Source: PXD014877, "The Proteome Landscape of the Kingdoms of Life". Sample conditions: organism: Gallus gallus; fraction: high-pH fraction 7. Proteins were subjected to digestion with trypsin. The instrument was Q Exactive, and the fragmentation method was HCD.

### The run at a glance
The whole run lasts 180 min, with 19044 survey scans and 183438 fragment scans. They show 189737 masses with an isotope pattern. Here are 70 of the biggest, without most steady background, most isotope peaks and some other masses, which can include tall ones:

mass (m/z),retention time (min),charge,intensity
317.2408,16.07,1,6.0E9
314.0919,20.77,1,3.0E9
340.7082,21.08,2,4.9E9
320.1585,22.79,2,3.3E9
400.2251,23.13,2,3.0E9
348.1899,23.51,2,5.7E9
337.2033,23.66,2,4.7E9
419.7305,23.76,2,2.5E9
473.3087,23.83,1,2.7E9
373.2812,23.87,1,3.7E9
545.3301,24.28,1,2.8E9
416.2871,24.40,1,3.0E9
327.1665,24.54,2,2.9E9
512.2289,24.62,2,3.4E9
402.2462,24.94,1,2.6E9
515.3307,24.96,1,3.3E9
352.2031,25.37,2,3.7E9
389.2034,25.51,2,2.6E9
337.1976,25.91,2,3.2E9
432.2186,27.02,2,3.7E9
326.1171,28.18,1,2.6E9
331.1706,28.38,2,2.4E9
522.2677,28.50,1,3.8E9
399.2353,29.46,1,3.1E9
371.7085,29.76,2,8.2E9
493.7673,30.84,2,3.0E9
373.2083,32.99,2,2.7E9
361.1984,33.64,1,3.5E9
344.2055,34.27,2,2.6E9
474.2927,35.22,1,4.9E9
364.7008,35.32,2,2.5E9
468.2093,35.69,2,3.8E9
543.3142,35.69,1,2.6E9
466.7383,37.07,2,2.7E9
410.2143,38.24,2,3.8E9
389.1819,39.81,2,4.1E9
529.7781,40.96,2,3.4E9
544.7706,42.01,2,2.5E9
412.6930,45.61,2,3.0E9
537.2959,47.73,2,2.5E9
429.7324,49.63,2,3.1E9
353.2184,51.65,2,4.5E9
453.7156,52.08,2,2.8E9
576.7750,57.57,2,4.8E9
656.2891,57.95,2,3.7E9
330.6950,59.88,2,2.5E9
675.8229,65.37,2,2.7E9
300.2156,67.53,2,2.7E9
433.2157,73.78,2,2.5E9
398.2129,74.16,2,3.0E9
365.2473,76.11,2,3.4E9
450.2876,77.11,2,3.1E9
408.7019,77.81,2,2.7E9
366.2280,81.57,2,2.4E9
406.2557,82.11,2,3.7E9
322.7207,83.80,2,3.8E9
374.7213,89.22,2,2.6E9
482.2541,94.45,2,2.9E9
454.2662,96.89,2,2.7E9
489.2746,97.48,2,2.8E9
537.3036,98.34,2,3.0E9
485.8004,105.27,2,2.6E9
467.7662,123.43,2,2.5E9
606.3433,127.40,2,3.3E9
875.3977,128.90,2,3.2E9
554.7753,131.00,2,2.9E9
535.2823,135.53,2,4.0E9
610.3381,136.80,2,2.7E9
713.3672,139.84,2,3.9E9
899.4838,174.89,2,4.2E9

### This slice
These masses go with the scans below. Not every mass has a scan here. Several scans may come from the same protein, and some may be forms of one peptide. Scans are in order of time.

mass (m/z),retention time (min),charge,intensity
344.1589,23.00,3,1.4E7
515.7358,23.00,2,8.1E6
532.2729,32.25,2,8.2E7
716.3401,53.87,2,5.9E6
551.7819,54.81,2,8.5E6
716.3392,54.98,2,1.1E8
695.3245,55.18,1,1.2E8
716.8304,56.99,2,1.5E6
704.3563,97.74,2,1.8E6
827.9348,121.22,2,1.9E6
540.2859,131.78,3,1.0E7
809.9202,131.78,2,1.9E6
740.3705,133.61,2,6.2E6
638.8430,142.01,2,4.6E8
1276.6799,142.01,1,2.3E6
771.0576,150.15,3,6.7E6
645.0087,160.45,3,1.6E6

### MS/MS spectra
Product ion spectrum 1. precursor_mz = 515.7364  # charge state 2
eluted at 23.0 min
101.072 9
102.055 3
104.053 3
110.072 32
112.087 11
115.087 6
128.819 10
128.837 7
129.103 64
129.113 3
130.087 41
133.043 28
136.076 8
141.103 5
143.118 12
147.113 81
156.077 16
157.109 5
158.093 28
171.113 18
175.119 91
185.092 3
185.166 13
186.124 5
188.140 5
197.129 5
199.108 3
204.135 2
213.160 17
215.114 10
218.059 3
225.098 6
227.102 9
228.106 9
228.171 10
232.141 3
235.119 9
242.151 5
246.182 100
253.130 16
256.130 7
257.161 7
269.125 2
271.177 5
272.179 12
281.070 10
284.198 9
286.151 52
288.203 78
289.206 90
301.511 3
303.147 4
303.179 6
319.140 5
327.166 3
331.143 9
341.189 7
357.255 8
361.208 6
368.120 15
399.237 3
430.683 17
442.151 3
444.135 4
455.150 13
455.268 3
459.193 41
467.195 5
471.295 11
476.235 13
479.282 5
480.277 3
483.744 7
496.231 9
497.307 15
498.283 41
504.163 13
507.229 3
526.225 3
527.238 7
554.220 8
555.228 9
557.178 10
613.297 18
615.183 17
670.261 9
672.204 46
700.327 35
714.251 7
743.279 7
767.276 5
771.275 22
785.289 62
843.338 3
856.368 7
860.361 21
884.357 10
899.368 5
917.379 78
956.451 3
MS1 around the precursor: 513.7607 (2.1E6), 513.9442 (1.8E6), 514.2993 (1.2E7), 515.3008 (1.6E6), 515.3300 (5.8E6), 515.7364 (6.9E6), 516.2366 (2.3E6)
Hits:
#1 IGC[Carbamidomethyl]SHDDVK (prob. 99%)
Protein: E3 SUMO-protein ligase NSE2 (NSMCE2, A0A8V0Y3R7)
Peaks accounted for: 246.182 y(2); 147.113 y(1); 917.379 y(8); 129.103 y(1)-H2O; 785.289 b(7); 130.087 y(1)-NH3; 459.193 y(8)(2+); 700.327 y(6); 110.072 imm(H); 133.043 imm(C(cam)); 860.361 y(7); 171.113 b(2); 613.297 y(5); 430.683 y(7)(2+); 368.120 int(HDD); 455.150 int(SHDD); 476.235 y(4); 143.118 a(2); 228.171 y(2)-H2O; 884.357 b(8); 331.143 b(3); 670.261 b(6); 856.368 a(8); 361.208 y(3); 899.368 y(8)-H2O; 767.276 b(7)-H2O; 303.147 a(3); 442.151 int(GC[Carbamidomethyl]SH); 843.338 y(7)-NH3

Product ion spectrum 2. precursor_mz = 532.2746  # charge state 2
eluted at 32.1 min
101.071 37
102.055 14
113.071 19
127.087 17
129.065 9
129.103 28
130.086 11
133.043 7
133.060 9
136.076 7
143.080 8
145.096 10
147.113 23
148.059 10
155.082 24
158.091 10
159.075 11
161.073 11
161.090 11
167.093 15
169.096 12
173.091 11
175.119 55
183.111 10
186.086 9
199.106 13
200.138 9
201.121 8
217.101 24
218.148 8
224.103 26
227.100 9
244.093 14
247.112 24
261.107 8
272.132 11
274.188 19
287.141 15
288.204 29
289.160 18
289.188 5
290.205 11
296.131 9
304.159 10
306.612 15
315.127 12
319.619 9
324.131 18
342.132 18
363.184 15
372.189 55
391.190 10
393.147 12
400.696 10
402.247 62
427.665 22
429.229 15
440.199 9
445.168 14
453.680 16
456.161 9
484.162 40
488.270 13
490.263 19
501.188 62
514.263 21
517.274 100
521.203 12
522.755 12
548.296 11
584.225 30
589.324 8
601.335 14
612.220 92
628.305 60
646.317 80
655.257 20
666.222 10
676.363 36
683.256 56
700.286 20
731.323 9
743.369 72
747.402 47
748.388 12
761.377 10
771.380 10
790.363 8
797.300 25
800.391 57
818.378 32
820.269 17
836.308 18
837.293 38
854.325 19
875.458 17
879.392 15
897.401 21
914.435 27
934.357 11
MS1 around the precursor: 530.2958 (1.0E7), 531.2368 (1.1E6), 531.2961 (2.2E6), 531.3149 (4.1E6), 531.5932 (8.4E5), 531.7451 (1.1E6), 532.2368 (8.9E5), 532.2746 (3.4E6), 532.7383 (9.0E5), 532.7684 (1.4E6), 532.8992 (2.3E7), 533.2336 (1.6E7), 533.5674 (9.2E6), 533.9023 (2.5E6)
Hits:
#1 TSQASVVSER (prob. 90%)
Protein: DnaJ heat shock protein family (Hsp40) member C17 (DNAJC17, A0A8V0ZV47)
Peaks accounted for: 743.369 b(8)-NH3; 175.119 y(1); 747.402 y(7); 101.071 imm(Q); 676.363 y(6); 490.263 y(4); 875.458 y(8); 429.229 y(8)-H2O(2+); 102.055 imm(E); 161.090 a(2); 158.091 y(1)-NH3; 304.159 y(2); 391.190 y(3); 589.324 y(5)

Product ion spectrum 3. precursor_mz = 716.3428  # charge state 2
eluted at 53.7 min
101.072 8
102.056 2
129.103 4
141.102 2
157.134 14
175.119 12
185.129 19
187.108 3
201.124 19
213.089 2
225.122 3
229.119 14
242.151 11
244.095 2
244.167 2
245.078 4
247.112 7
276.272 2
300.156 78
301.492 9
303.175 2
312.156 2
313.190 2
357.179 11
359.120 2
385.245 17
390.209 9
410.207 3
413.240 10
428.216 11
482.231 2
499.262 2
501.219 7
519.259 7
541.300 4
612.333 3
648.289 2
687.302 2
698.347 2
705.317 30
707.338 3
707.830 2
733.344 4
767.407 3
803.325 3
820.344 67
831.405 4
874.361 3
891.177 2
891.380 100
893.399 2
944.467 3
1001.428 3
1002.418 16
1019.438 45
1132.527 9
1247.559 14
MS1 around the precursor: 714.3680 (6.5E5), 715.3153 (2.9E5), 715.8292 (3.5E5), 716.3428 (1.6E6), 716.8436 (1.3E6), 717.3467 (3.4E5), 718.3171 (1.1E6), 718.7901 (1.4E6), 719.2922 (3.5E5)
Hits:
#1 LADLQADGEESQR (prob. 99%)
Protein: Myosin tail domain-containing protein (A0A8V1APT6)
Peaks accounted for: 891.380 y(8); 300.156 b(3); 820.344 y(7); 1019.438 y(9); 705.317 y(6); 185.129 b(2); 201.124 int(DL-CO); 385.245 a(4); 1002.418 y(9)-NH3; 157.134 a(2); 1247.559 y(11); 229.119 int(DL); 175.119 y(1); 428.216 int(ADLQ); 242.151 int(LQ); 357.179 int(DLQ); 413.240 b(4); 390.209 y(3); 1132.527 y(10); 101.072 imm(Q); 519.259 y(4); 501.219 y(9)-H2O(2+); 541.300 b(5); 1001.428 y(9)-H2O; 707.338 parent-H2O(2+); 803.325 y(7)-NH3; 612.333 b(6); 874.361 y(8)-NH3; 687.302 y(6)-H2O; 303.175 y(2); 244.095 int(ADG); 102.056 imm(E); 648.289 y(5); 707.830 parent-NH3(2+); 313.190 int(LQA)

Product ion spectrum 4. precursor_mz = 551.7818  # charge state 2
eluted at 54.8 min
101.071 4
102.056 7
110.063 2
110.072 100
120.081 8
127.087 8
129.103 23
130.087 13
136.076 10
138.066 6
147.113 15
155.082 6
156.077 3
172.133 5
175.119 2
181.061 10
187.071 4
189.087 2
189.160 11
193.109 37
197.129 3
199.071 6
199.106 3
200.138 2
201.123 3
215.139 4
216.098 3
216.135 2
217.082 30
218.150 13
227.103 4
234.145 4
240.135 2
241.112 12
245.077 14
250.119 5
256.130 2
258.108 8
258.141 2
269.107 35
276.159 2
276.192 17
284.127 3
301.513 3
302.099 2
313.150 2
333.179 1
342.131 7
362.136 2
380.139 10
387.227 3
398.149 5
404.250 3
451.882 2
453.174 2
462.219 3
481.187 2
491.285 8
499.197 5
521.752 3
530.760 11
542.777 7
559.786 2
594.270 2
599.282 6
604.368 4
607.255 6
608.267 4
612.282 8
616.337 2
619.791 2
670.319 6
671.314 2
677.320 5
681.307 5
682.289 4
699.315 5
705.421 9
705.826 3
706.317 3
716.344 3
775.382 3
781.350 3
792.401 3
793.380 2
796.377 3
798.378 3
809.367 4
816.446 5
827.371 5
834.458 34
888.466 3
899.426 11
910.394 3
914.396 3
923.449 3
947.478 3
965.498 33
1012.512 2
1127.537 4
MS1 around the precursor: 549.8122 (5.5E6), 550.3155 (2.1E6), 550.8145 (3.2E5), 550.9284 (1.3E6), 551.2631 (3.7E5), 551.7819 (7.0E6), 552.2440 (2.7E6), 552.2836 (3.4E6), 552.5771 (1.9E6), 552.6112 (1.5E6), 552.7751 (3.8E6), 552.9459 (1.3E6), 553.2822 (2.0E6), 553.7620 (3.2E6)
Hits:
#1 HMETVLGTSK (prob. 50%)
#2 HMETLVGTSK (prob. 45%)
Protein: non-specific serine/threonine protein kinase (At5g18910, Q8GXZ5, Arabidopsis thaliana), if the peptide is right
Fragments explained for the first candidate: 110.072 imm(H); 269.107 b(2); 834.458 y(8); 965.498 y(9); 129.103 y(1)-H2O; 147.113 y(1); 130.087 y(1)-NH3; 241.112 a(2); 380.139 b(3)-H2O; 705.421 y(7); 542.777 parent-H2O(2+); 102.056 imm(E); 499.197 b(4); 398.149 b(3); 816.446 y(8)-H2O; 234.145 y(2); 604.368 y(6); 201.123 int(TV); 216.135 y(2)-H2O; 189.087 int(TS); 481.187 b(4)-H2O; 362.136 int(MET)

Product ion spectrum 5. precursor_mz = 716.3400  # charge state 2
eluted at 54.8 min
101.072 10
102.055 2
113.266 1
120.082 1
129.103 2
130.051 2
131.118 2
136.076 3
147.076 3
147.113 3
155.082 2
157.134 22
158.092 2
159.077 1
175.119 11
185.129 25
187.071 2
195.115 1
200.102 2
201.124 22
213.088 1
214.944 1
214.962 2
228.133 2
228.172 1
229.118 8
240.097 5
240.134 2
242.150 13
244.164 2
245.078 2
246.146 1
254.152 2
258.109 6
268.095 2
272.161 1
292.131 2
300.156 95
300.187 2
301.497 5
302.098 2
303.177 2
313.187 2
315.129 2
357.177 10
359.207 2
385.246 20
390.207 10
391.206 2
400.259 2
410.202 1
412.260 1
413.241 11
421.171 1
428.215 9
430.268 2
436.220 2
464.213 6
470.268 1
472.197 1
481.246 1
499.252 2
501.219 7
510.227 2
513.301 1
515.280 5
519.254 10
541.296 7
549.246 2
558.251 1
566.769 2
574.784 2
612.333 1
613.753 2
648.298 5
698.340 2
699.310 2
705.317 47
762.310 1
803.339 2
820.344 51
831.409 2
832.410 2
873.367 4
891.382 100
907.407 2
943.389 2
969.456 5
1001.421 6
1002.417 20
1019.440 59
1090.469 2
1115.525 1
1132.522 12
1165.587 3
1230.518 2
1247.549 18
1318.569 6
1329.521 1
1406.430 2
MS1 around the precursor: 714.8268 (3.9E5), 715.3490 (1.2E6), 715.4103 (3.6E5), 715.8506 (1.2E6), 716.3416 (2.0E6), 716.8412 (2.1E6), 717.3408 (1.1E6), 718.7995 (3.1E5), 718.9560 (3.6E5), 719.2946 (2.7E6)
The same precursor as scan 3. The peaks in common include scan 3's y(4), y(5), y(6), y(7), y(8), y(9), y(10) and y(11).
Hits:
#1 LADLQADGEESQR (prob. 99%)
Protein: Myosin tail domain-containing protein (A0A8V1APT6)
Peaks accounted for: 891.382 y(8); 300.156 b(3); 1019.440 y(9); 820.344 y(7); 705.317 y(6); 185.129 b(2); 157.134 a(2); 201.124 int(DL-CO); 1002.417 y(9)-NH3; 385.246 a(4); 1247.549 y(11); 242.150 int(LQ); 1132.522 y(10); 175.119 y(1); 413.241 b(4); 390.207 y(3); 519.254 y(4); 101.072 imm(Q); 357.177 int(DLQ); 428.215 int(ADLQ); 229.118 int(DL); 501.219 y(9)-H2O(2+); 541.296 b(5); 1001.421 y(9)-H2O; 648.298 y(5); 873.367 y(8)-H2O; 1230.518 y(11)-NH3; 102.055 imm(E); 510.227 y(9)(2+); 566.769 y(10)(2+); 315.129 int(QAD); 200.102 int(QA); 313.187 int(LQA); 187.071 int(AD); 158.092 y(1)-NH3; 303.177 y(2); 302.098 int(DGE); 558.251 y(10)-NH3(2+); 612.333 b(6); 272.161 a(3); 513.301 a(5); 159.077 int(AD-CO)

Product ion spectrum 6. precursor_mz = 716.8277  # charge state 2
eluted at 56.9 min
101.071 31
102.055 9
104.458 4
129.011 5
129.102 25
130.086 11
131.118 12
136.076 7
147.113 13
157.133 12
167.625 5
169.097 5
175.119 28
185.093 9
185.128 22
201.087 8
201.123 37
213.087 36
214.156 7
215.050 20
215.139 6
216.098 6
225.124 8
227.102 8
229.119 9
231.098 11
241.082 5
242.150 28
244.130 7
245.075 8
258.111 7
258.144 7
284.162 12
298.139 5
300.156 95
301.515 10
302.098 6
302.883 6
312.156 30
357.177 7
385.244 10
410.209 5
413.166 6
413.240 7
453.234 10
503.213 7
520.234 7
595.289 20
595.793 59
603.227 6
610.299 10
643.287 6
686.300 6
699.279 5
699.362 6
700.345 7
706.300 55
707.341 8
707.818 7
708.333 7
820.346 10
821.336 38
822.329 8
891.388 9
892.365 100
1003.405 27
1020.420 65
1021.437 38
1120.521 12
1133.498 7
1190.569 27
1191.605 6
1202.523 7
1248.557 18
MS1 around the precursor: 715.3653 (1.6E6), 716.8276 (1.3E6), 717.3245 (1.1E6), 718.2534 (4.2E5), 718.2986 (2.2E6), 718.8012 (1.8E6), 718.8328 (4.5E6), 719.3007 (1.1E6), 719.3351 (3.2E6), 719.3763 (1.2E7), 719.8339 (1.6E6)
Relative to scan 3, the neutral mass is about 0.97 Da heavier. The peaks in common include that scan's b(2), b(3), b(4) and y(1). Shifted by that mass: scan 3's y(4) to 520.234, y(6) to 706.300, y(8) to 892.365, y(9) to 1020.420, y(10) to 1133.498.
Hits:
#1 LADLQADGEESQ[Deamidated]R (prob. 95%)
Protein: Myosin tail domain-containing protein (A0A8V1APT6)
Peaks accounted for: 892.365 y(8); 300.156 b(3); 1020.420 y(9); 706.300 y(6); 821.336 y(7); 201.123 int(DL-CO); 101.071 imm(Q); 175.119 y(1); 242.150 int(LQ); 1003.405 y(9)-NH3; 185.128 b(2); 157.133 a(2); 385.244 a(4); 102.055 imm(E); 229.119 int(DL); 1133.498 y(10); 503.213 y(4)-NH3; 357.177 int(DLQ); 520.234 y(4); 214.156 int(LQ-CO); 413.240 b(4); 707.818 parent-H2O(2+); 302.098 int(DGE)

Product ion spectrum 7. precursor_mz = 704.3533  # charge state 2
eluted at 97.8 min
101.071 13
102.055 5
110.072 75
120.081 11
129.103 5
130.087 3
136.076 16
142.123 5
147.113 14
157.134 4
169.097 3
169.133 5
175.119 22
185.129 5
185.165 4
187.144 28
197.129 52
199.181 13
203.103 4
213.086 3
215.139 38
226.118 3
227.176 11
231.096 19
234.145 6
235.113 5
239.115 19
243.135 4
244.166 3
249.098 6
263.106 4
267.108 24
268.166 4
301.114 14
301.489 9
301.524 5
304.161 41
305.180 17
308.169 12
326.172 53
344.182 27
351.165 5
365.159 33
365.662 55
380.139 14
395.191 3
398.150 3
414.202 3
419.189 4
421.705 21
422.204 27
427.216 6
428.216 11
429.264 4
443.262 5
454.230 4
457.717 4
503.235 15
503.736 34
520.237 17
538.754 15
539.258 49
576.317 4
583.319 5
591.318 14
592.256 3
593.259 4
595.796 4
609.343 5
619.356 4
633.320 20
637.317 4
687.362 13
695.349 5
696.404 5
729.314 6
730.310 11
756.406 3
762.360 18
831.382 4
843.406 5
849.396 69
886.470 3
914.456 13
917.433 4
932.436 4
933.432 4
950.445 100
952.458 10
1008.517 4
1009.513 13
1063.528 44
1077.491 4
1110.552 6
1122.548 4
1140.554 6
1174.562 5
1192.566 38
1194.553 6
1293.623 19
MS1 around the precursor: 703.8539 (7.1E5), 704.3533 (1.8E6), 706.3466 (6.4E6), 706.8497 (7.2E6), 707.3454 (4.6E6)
Hits:
#1 ITELTSELTDER via the M+1 peak (prob. 99%)
Protein: Myosin tail domain-containing protein (A0A8V1APT6)
Peaks accounted for: 950.445 y(8); 849.396 y(7); 326.172 b(3)-H2O; 197.129 b(2)-H2O; 1063.528 y(9); 304.161 y(2); 215.139 b(2); 1192.566 y(10); 187.144 a(2); 344.182 b(3); 175.119 y(1); 633.320 y(5); 1293.623 y(11); 231.096 int(TE); 762.360 y(6); 520.237 y(4); 1174.562 y(10)-H2O; 102.055 imm(E); 419.189 y(3); 203.103 int(TE-CO); 933.432 y(8)-H2O 13C; 243.135 int(EL); 831.382 y(7)-H2O; 932.436 y(8)-H2O; 213.086 int(TE-H2O)

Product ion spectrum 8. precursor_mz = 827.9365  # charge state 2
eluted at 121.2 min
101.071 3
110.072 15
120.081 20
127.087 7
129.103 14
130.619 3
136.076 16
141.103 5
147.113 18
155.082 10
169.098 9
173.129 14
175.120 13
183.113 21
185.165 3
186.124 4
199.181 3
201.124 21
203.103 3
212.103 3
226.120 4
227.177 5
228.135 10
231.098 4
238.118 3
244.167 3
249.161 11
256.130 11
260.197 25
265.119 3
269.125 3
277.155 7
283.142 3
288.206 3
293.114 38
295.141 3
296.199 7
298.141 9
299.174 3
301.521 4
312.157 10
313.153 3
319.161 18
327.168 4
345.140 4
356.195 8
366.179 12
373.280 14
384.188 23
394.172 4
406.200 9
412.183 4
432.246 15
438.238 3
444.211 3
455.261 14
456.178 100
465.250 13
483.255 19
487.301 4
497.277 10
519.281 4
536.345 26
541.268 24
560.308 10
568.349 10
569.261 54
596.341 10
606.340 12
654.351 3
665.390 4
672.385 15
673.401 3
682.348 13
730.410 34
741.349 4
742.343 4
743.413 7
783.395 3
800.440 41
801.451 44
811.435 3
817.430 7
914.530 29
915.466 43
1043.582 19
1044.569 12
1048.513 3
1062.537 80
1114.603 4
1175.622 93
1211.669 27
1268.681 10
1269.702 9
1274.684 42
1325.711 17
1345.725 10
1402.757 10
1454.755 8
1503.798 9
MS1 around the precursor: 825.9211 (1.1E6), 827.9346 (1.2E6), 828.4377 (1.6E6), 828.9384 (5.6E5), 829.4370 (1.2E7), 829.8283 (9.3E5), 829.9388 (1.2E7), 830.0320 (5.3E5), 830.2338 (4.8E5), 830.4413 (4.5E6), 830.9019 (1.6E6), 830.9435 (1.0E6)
Hits:
#1 VTEGGPAEIAGLQIGDK (prob. 99%)
Protein: Tax1-binding protein 3 (TAX1BP3, A0A8V1ANM3)
Peaks accounted for: 801.451 y(8); 730.410 y(7); 914.530 y(9); 1211.669 y(12); 541.268 b(6); 183.113 b(2)-H2O; 201.124 b(2); 1043.582 y(10); 319.161 y(3); 147.113 y(1); 1325.711 y(14); 432.246 y(4); 129.103 y(1)-H2O; 173.129 a(2); 606.340 y(12)(2+); 312.157 b(3)-H2O; 1268.681 y(13); 560.308 y(5); 298.141 int(PAE); 1454.755 y(15); 741.349 b(8); 1114.603 y(11); 226.120 int(GPA); 345.140 int(TEGG); 654.351 y(14)-H2O(2+); 101.071 imm(Q); 299.174 int(GLQ); 212.103 int(GGP); 283.142 int(GGPA); 444.211 b(5); 673.401 y(6)

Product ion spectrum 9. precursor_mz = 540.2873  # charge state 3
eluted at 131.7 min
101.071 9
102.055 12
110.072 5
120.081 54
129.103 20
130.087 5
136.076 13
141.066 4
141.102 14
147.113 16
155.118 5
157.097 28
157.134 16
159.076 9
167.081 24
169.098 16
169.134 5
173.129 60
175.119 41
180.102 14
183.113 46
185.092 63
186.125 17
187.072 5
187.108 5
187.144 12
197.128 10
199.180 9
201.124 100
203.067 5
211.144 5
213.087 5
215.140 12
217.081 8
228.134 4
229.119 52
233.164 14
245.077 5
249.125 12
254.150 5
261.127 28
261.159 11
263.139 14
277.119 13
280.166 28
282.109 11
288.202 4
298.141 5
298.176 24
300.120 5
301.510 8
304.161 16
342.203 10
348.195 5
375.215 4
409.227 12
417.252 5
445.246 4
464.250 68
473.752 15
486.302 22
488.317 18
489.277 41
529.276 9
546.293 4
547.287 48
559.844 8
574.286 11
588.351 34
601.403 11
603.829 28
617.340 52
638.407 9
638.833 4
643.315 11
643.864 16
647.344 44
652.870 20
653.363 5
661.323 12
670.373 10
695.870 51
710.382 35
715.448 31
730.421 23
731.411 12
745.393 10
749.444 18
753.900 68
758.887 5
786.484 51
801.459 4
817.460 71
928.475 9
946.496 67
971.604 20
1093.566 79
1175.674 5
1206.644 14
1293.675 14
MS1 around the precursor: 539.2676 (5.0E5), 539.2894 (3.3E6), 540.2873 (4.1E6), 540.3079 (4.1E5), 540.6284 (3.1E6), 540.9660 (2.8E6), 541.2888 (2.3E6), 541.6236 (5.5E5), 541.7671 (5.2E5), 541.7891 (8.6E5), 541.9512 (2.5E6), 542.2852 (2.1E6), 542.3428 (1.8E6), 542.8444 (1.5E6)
Hits:
#1 LDPSIFESLQK[Carbamidomethyl]ER (prob. 90%)
Protein: RuvB-like helicase (RUVBL1, A0A8V1AE58)
Peaks accounted for: 201.124 a(2); 1093.566 y(8); 817.460 y(6); 464.250 y(11)(3+); 946.496 y(7); 185.092 int(PS); 120.081 imm(F); 617.340 y(4); 229.119 b(2); 695.870 y(11)(2+); 547.287 y(8)(2+); 647.344 y(10)(2+); 175.119 y(1); 489.277 y(3); 603.829 y(9)(2+); 157.097 int(PS-CO); 167.081 int(PS-H2O); 298.176 a(3); 730.421 y(5); 304.161 y(2); 473.752 y(7)(2+); 1206.644 y(9); 233.164 int(IF-CO); 1293.675 y(10); 277.119 int(FE); 661.323 int(PSIFES); 249.125 int(FE-CO); 102.055 imm(E); 409.227 y(6)(2+); 261.159 int(IF); 574.286 int(PSIFE); 282.109 int(DPS-H2O); 101.071 imm(Q); 217.081 int(ES); 300.120 int(DPS); 348.195 int(SIF); 213.087 int(DP); 445.246 int(PSIF); 638.833 y(10)-NH3(2+)

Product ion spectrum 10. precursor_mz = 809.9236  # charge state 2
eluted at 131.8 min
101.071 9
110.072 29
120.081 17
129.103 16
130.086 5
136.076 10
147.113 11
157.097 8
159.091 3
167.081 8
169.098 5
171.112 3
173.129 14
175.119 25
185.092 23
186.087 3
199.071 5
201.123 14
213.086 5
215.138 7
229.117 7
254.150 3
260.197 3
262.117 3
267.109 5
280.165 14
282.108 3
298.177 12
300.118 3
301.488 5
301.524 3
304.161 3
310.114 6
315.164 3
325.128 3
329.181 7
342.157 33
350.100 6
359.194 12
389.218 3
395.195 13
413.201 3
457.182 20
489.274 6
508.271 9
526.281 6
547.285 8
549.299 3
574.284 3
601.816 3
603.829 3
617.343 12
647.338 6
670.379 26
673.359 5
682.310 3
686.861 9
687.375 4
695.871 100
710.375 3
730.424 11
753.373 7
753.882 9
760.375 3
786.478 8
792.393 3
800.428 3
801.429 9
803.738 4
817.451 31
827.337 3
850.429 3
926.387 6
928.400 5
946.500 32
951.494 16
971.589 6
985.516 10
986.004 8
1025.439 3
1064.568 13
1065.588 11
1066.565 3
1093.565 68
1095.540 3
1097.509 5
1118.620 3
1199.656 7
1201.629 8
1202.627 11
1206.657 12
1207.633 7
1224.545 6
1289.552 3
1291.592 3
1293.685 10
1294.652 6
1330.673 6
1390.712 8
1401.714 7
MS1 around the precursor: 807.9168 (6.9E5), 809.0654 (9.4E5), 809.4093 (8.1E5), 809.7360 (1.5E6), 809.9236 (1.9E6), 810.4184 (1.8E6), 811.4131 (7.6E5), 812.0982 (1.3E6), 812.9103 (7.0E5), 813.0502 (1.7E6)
The same neutral mass as scan 9, in a different charge state and at about the same time. The peaks in common include that scan's y(7), y(8), y(8)(2+), y(9), y(9)(2+), y(10), y(10)(2+) and y(11)(2+).
Hits:
#1 LDPSIFESLQK[Carbamidomethyl]ER (prob. 75%)
#2 none of these (prob. 25%)
Protein: RuvB-like helicase (RUVBL1, A0A8V1AE58), if the peptide is right
Peaks accounted for: 695.871 y(11)(2+); 1093.565 y(8); 946.500 y(7); 817.451 y(6); 175.119 y(1); 185.092 int(PS); 120.081 imm(F); 201.123 a(2); 395.195 b(4)-H2O; 1206.657 y(9); 617.343 y(4); 298.177 a(3); 730.424 y(5); 1293.685 y(10); 101.071 imm(Q); 508.271 b(5)-H2O; 686.861 y(11)-H2O(2+); 167.081 int(PS-H2O); 1390.712 y(11); 157.097 int(PS-CO); 547.285 y(8)(2+); 229.117 b(2); 753.373 y(12)(2+); 329.181 int(SLQ); 489.274 y(3); 526.281 b(5); 647.338 y(10)(2+); 213.086 int(DP); 673.359 b(6); 603.829 y(9)(2+); 800.428 y(6)-NH3; 282.108 int(DPS-H2O); 413.201 b(4); 574.284 int(PSIFE); 315.164 int(K[Carbamidomethyl]E); 304.161 y(2); 300.118 int(DPS)

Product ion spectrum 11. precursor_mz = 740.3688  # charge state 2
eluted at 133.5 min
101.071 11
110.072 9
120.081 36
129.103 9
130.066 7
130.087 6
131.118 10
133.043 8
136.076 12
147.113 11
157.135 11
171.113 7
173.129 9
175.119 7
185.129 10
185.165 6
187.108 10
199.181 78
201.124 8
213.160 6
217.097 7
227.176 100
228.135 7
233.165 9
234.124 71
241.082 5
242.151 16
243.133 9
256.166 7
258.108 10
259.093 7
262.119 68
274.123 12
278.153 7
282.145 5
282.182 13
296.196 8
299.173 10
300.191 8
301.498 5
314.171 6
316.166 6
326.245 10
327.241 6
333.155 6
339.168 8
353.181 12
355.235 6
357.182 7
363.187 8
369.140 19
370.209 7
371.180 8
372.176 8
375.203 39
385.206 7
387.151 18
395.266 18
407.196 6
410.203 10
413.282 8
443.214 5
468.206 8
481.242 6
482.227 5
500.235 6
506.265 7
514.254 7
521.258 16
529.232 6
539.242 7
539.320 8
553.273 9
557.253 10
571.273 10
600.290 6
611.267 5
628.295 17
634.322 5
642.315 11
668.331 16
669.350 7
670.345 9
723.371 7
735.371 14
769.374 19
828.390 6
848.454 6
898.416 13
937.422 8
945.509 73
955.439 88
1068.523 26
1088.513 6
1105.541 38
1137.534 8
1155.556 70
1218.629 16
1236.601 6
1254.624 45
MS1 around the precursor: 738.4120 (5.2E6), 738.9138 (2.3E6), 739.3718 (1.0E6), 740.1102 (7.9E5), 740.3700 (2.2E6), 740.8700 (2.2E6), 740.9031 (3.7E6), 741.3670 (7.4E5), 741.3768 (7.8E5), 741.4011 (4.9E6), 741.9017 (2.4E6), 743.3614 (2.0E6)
Hits:
#1 NFIC[Carbamidomethyl]PITQVEMK (prob. 99%)
Protein: E3 SUMO-protein ligase NSE2 (NSMCE2, A0A8V0Y3R7)
Peaks accounted for: 945.509 y(8); 234.124 a(2); 262.119 b(2); 375.203 b(3); 1105.541 y(9); 120.081 imm(F); 1218.629 y(10); 735.371 y(6); 101.071 imm(Q); 147.113 y(1); 129.103 y(1)-H2O; 553.273 y(9)(2+); 133.043 imm(C(cam)); 539.320 int(PITQV); 278.153 y(2); 506.265 y(4); 407.196 y(3); 1088.513 y(9)-NH3; 848.454 y(7); 130.087 y(1)-NH3; 634.322 y(5)

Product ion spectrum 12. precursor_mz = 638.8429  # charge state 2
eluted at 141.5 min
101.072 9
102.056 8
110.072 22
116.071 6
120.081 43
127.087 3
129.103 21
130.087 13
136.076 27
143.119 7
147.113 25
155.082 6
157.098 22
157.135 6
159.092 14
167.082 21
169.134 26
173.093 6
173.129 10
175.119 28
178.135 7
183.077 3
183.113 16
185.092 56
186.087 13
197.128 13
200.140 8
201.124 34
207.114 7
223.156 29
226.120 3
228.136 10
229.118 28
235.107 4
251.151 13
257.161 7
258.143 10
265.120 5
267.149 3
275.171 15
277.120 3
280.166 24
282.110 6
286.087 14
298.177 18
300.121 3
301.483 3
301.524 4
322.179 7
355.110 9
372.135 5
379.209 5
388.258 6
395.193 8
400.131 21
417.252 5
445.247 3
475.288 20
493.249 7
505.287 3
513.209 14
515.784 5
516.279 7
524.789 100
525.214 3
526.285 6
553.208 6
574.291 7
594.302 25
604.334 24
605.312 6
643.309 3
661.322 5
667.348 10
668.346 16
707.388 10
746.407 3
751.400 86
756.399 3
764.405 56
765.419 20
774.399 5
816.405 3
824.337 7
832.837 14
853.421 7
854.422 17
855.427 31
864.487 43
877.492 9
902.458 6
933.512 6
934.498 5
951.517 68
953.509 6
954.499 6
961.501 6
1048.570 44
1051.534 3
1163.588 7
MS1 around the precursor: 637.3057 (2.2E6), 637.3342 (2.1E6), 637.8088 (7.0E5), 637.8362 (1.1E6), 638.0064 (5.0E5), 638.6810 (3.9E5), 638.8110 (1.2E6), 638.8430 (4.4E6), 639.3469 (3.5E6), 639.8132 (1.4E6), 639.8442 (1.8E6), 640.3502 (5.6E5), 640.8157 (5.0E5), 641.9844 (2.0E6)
Against scan 9, the neutral mass is about 342.17 Da lighter. Recurring here: scan 9's b(2). Shifted by that mass: that scan's y(3) to 147.113 (y(1) here), y(4) to 275.171 (y(2) here), y(5) to 388.258 (y(3) here), y(6) to 475.288 (y(4) here), y(7) to 604.334 (y(5) here).
Hits:
#1 LDPSIFESLQK (prob. 99%)
Protein: RuvB-like helicase (RUVBL1, A0A8V1AE58)
Peaks accounted for: 524.789 y(9)(2+); 751.400 y(6); 951.517 y(8); 185.092 int(PS); 1048.570 y(9); 120.081 imm(F); 864.487 y(7); 201.124 a(2); 229.118 b(2); 147.113 y(1); 604.334 y(5); 157.098 int(PS-CO); 167.082 int(PS-H2O); 129.103 y(1)-H2O; 475.288 y(4); 298.177 a(3); 275.171 y(2); 130.087 y(1)-NH3; 258.143 y(2)-NH3; 101.072 imm(Q); 102.056 imm(E); 395.193 b(4)-H2O; 574.291 int(PSIFE); 516.279 y(9)-NH3(2+); 1163.588 y(10); 257.161 y(2)-H2O; 526.285 b(5); 282.110 int(DPS-H2O); 388.258 y(3); 933.512 y(8)-H2O; 515.784 y(9)-H2O(2+); 661.322 int(PSIFES); 934.498 y(8)-NH3; 300.121 int(DPS); 277.120 int(FE); 445.247 int(PSIF)

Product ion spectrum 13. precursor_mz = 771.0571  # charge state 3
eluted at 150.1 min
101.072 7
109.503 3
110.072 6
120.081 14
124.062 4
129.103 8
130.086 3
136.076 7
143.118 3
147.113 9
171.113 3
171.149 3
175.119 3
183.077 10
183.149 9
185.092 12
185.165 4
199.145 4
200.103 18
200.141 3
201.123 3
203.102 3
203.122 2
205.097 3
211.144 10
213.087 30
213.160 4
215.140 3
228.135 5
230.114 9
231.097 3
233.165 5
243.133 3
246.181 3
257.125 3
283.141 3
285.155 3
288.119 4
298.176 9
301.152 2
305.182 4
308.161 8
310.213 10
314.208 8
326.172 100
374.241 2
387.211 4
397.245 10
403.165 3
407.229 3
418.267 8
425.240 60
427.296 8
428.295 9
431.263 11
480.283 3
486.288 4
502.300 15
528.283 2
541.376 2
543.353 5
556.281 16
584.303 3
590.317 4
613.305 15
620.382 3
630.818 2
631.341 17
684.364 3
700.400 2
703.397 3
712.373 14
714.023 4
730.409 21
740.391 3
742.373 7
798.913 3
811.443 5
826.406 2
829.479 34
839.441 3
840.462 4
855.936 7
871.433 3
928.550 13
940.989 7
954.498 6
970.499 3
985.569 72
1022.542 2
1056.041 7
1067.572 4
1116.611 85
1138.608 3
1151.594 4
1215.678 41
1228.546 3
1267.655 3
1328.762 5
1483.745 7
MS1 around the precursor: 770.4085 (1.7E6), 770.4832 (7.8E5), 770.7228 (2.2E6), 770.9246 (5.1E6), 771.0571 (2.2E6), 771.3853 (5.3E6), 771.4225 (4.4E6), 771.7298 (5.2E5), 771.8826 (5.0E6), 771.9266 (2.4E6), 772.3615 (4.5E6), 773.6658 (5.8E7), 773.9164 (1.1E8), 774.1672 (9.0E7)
Hits:
#1 AQTEGINISEEALNHLGDIGTK via the M+1 peak (prob. 90%)
Protein: RuvB-like helicase (RUVBL1, A0A8V1AE58)
Peaks accounted for: 200.103 b(2); 183.077 b(2)-NH3; 147.113 y(1); 129.103 y(1)-H2O; 418.267 y(4); 855.936 y(16)(2+); 1483.745 y(14); 940.989 y(18)(2+); 101.072 imm(Q); 1056.041 y(20)(2+); 742.373 y(14)(2+); 954.498 y(9); 110.072 imm(H); 840.462 y(8); 590.317 y(6); 305.182 y(3); 1067.572 y(10); 201.123 y(4)-NH3(2+); 130.086 y(1)-NH3; 798.913 y(15)(2+); 703.397 y(7); 283.141 b(3)-H2O; 1138.608 y(11); 1267.655 y(12); 301.152 b(3)

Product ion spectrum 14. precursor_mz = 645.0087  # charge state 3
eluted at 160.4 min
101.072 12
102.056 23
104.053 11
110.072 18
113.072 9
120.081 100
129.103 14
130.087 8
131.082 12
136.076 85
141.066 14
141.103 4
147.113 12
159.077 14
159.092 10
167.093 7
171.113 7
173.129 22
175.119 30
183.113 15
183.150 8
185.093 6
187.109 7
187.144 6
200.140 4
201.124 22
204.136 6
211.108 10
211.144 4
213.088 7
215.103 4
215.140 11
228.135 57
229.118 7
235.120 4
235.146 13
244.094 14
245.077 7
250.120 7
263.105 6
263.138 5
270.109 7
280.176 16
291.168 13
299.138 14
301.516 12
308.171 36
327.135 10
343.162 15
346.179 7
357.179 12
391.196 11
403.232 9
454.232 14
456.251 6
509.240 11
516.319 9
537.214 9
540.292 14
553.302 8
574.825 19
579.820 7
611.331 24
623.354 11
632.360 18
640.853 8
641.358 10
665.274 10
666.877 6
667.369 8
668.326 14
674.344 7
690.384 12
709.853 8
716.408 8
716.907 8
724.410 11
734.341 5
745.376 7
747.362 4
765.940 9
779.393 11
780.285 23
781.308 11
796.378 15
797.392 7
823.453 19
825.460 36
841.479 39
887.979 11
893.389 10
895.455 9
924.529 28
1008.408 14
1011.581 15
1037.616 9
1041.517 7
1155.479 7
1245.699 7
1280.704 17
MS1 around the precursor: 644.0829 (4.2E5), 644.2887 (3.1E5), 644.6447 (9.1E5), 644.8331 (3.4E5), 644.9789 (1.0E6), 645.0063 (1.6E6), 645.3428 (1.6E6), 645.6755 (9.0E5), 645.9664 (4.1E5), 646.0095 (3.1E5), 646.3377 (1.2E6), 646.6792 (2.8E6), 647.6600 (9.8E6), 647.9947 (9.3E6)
Hits:
#1 GTEDVVSPHGIPLDLLDR (prob. 99%)
Protein: RuvB-like helicase (RUVBL1, A0A8V1AE58)
Peaks accounted for: 841.479 y(7); 175.119 y(1); 102.056 imm(E); 574.825 y(10)(2+); 823.453 y(15)(2+); 110.072 imm(H); 1011.581 y(9); 159.077 b(2); 141.066 b(2)-H2O; 131.082 a(2); 623.354 y(11)(2+); 887.979 y(16)(2+); 765.940 y(14)(2+); 516.319 y(4); 403.232 y(3); 716.907 y(13)(2+) 13C; 716.408 y(13)(2+); 270.109 b(3)-H2O; 1245.699 y(11); 666.877 y(12)(2+)
Further peaks fit a co-eluting peptide: LGFPMGAAYEVQDVYSGK/3 at m/z 644.65, with 147.113 y(1); 171.113 b(2); 204.136 y(2); 291.168 y(3); 454.232 y(4); 553.302 y(5); 668.326 y(6); 745.376 b(8); 895.455 y(8)

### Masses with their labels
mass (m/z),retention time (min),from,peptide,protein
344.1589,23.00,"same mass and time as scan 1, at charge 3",IGC[Carbamidomethyl]SHDDVK,NSMCE2
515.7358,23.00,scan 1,IGC[Carbamidomethyl]SHDDVK,NSMCE2
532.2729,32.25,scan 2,TSQASVVSER,DNAJC17
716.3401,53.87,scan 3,LADLQADGEESQR,Myosin tail domain-containing protein (A0A8V1APT6)
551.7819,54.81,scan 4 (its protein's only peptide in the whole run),HMETVLGTSK (uncertain),"non-specific serine/threonine protein kinase (Q8GXZ5), if the peptide is right (rests on one peptide)"
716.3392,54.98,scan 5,LADLQADGEESQR,Myosin tail domain-containing protein (A0A8V1APT6)
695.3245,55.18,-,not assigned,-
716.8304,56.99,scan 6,LADLQADGEESQ[Deamidated]R,Myosin tail domain-containing protein (A0A8V1APT6)
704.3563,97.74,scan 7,ITELTSELTDER via the M+1 peak,Myosin tail domain-containing protein (A0A8V1APT6)
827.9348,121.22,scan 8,VTEGGPAEIAGLQIGDK,TAX1BP3
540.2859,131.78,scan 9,LDPSIFESLQK[Carbamidomethyl]ER,RUVBL1
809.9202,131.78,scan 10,LDPSIFESLQK[Carbamidomethyl]ER (uncertain),"RUVBL1, if the peptide is right"
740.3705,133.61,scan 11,NFIC[Carbamidomethyl]PITQVEMK,NSMCE2
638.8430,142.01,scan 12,LDPSIFESLQK,RUVBL1
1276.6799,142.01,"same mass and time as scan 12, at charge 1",LDPSIFESLQK,RUVBL1
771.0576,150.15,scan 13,AQTEGINISEEALNHLGDIGTK via the M+1 peak,RUVBL1
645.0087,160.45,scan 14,GTEDVVSPHGIPLDLLDR,RUVBL1

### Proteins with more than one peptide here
- Scans 1 and 11: 2 peptides of E3 SUMO-protein ligase NSE2 (NSMCE2, A0A8V0Y3R7). These scans cover residues 189-200 and 236-244 of its 269 residues.
- Scans 3, 5, 6 and 7: 2 peptides of Myosin tail domain-containing protein (A0A8V1APT6). These scans cover residues 182-193 and 302-314 of its 1274 residues.
- Scans 9, 12, 13 and 14: 4 peptides of RuvB-like helicase (RUVBL1, A0A8V1AE58). These scans cover residues 172-184, 340-357 and 379-400 of its 478 residues. Scan 10 may belong here too.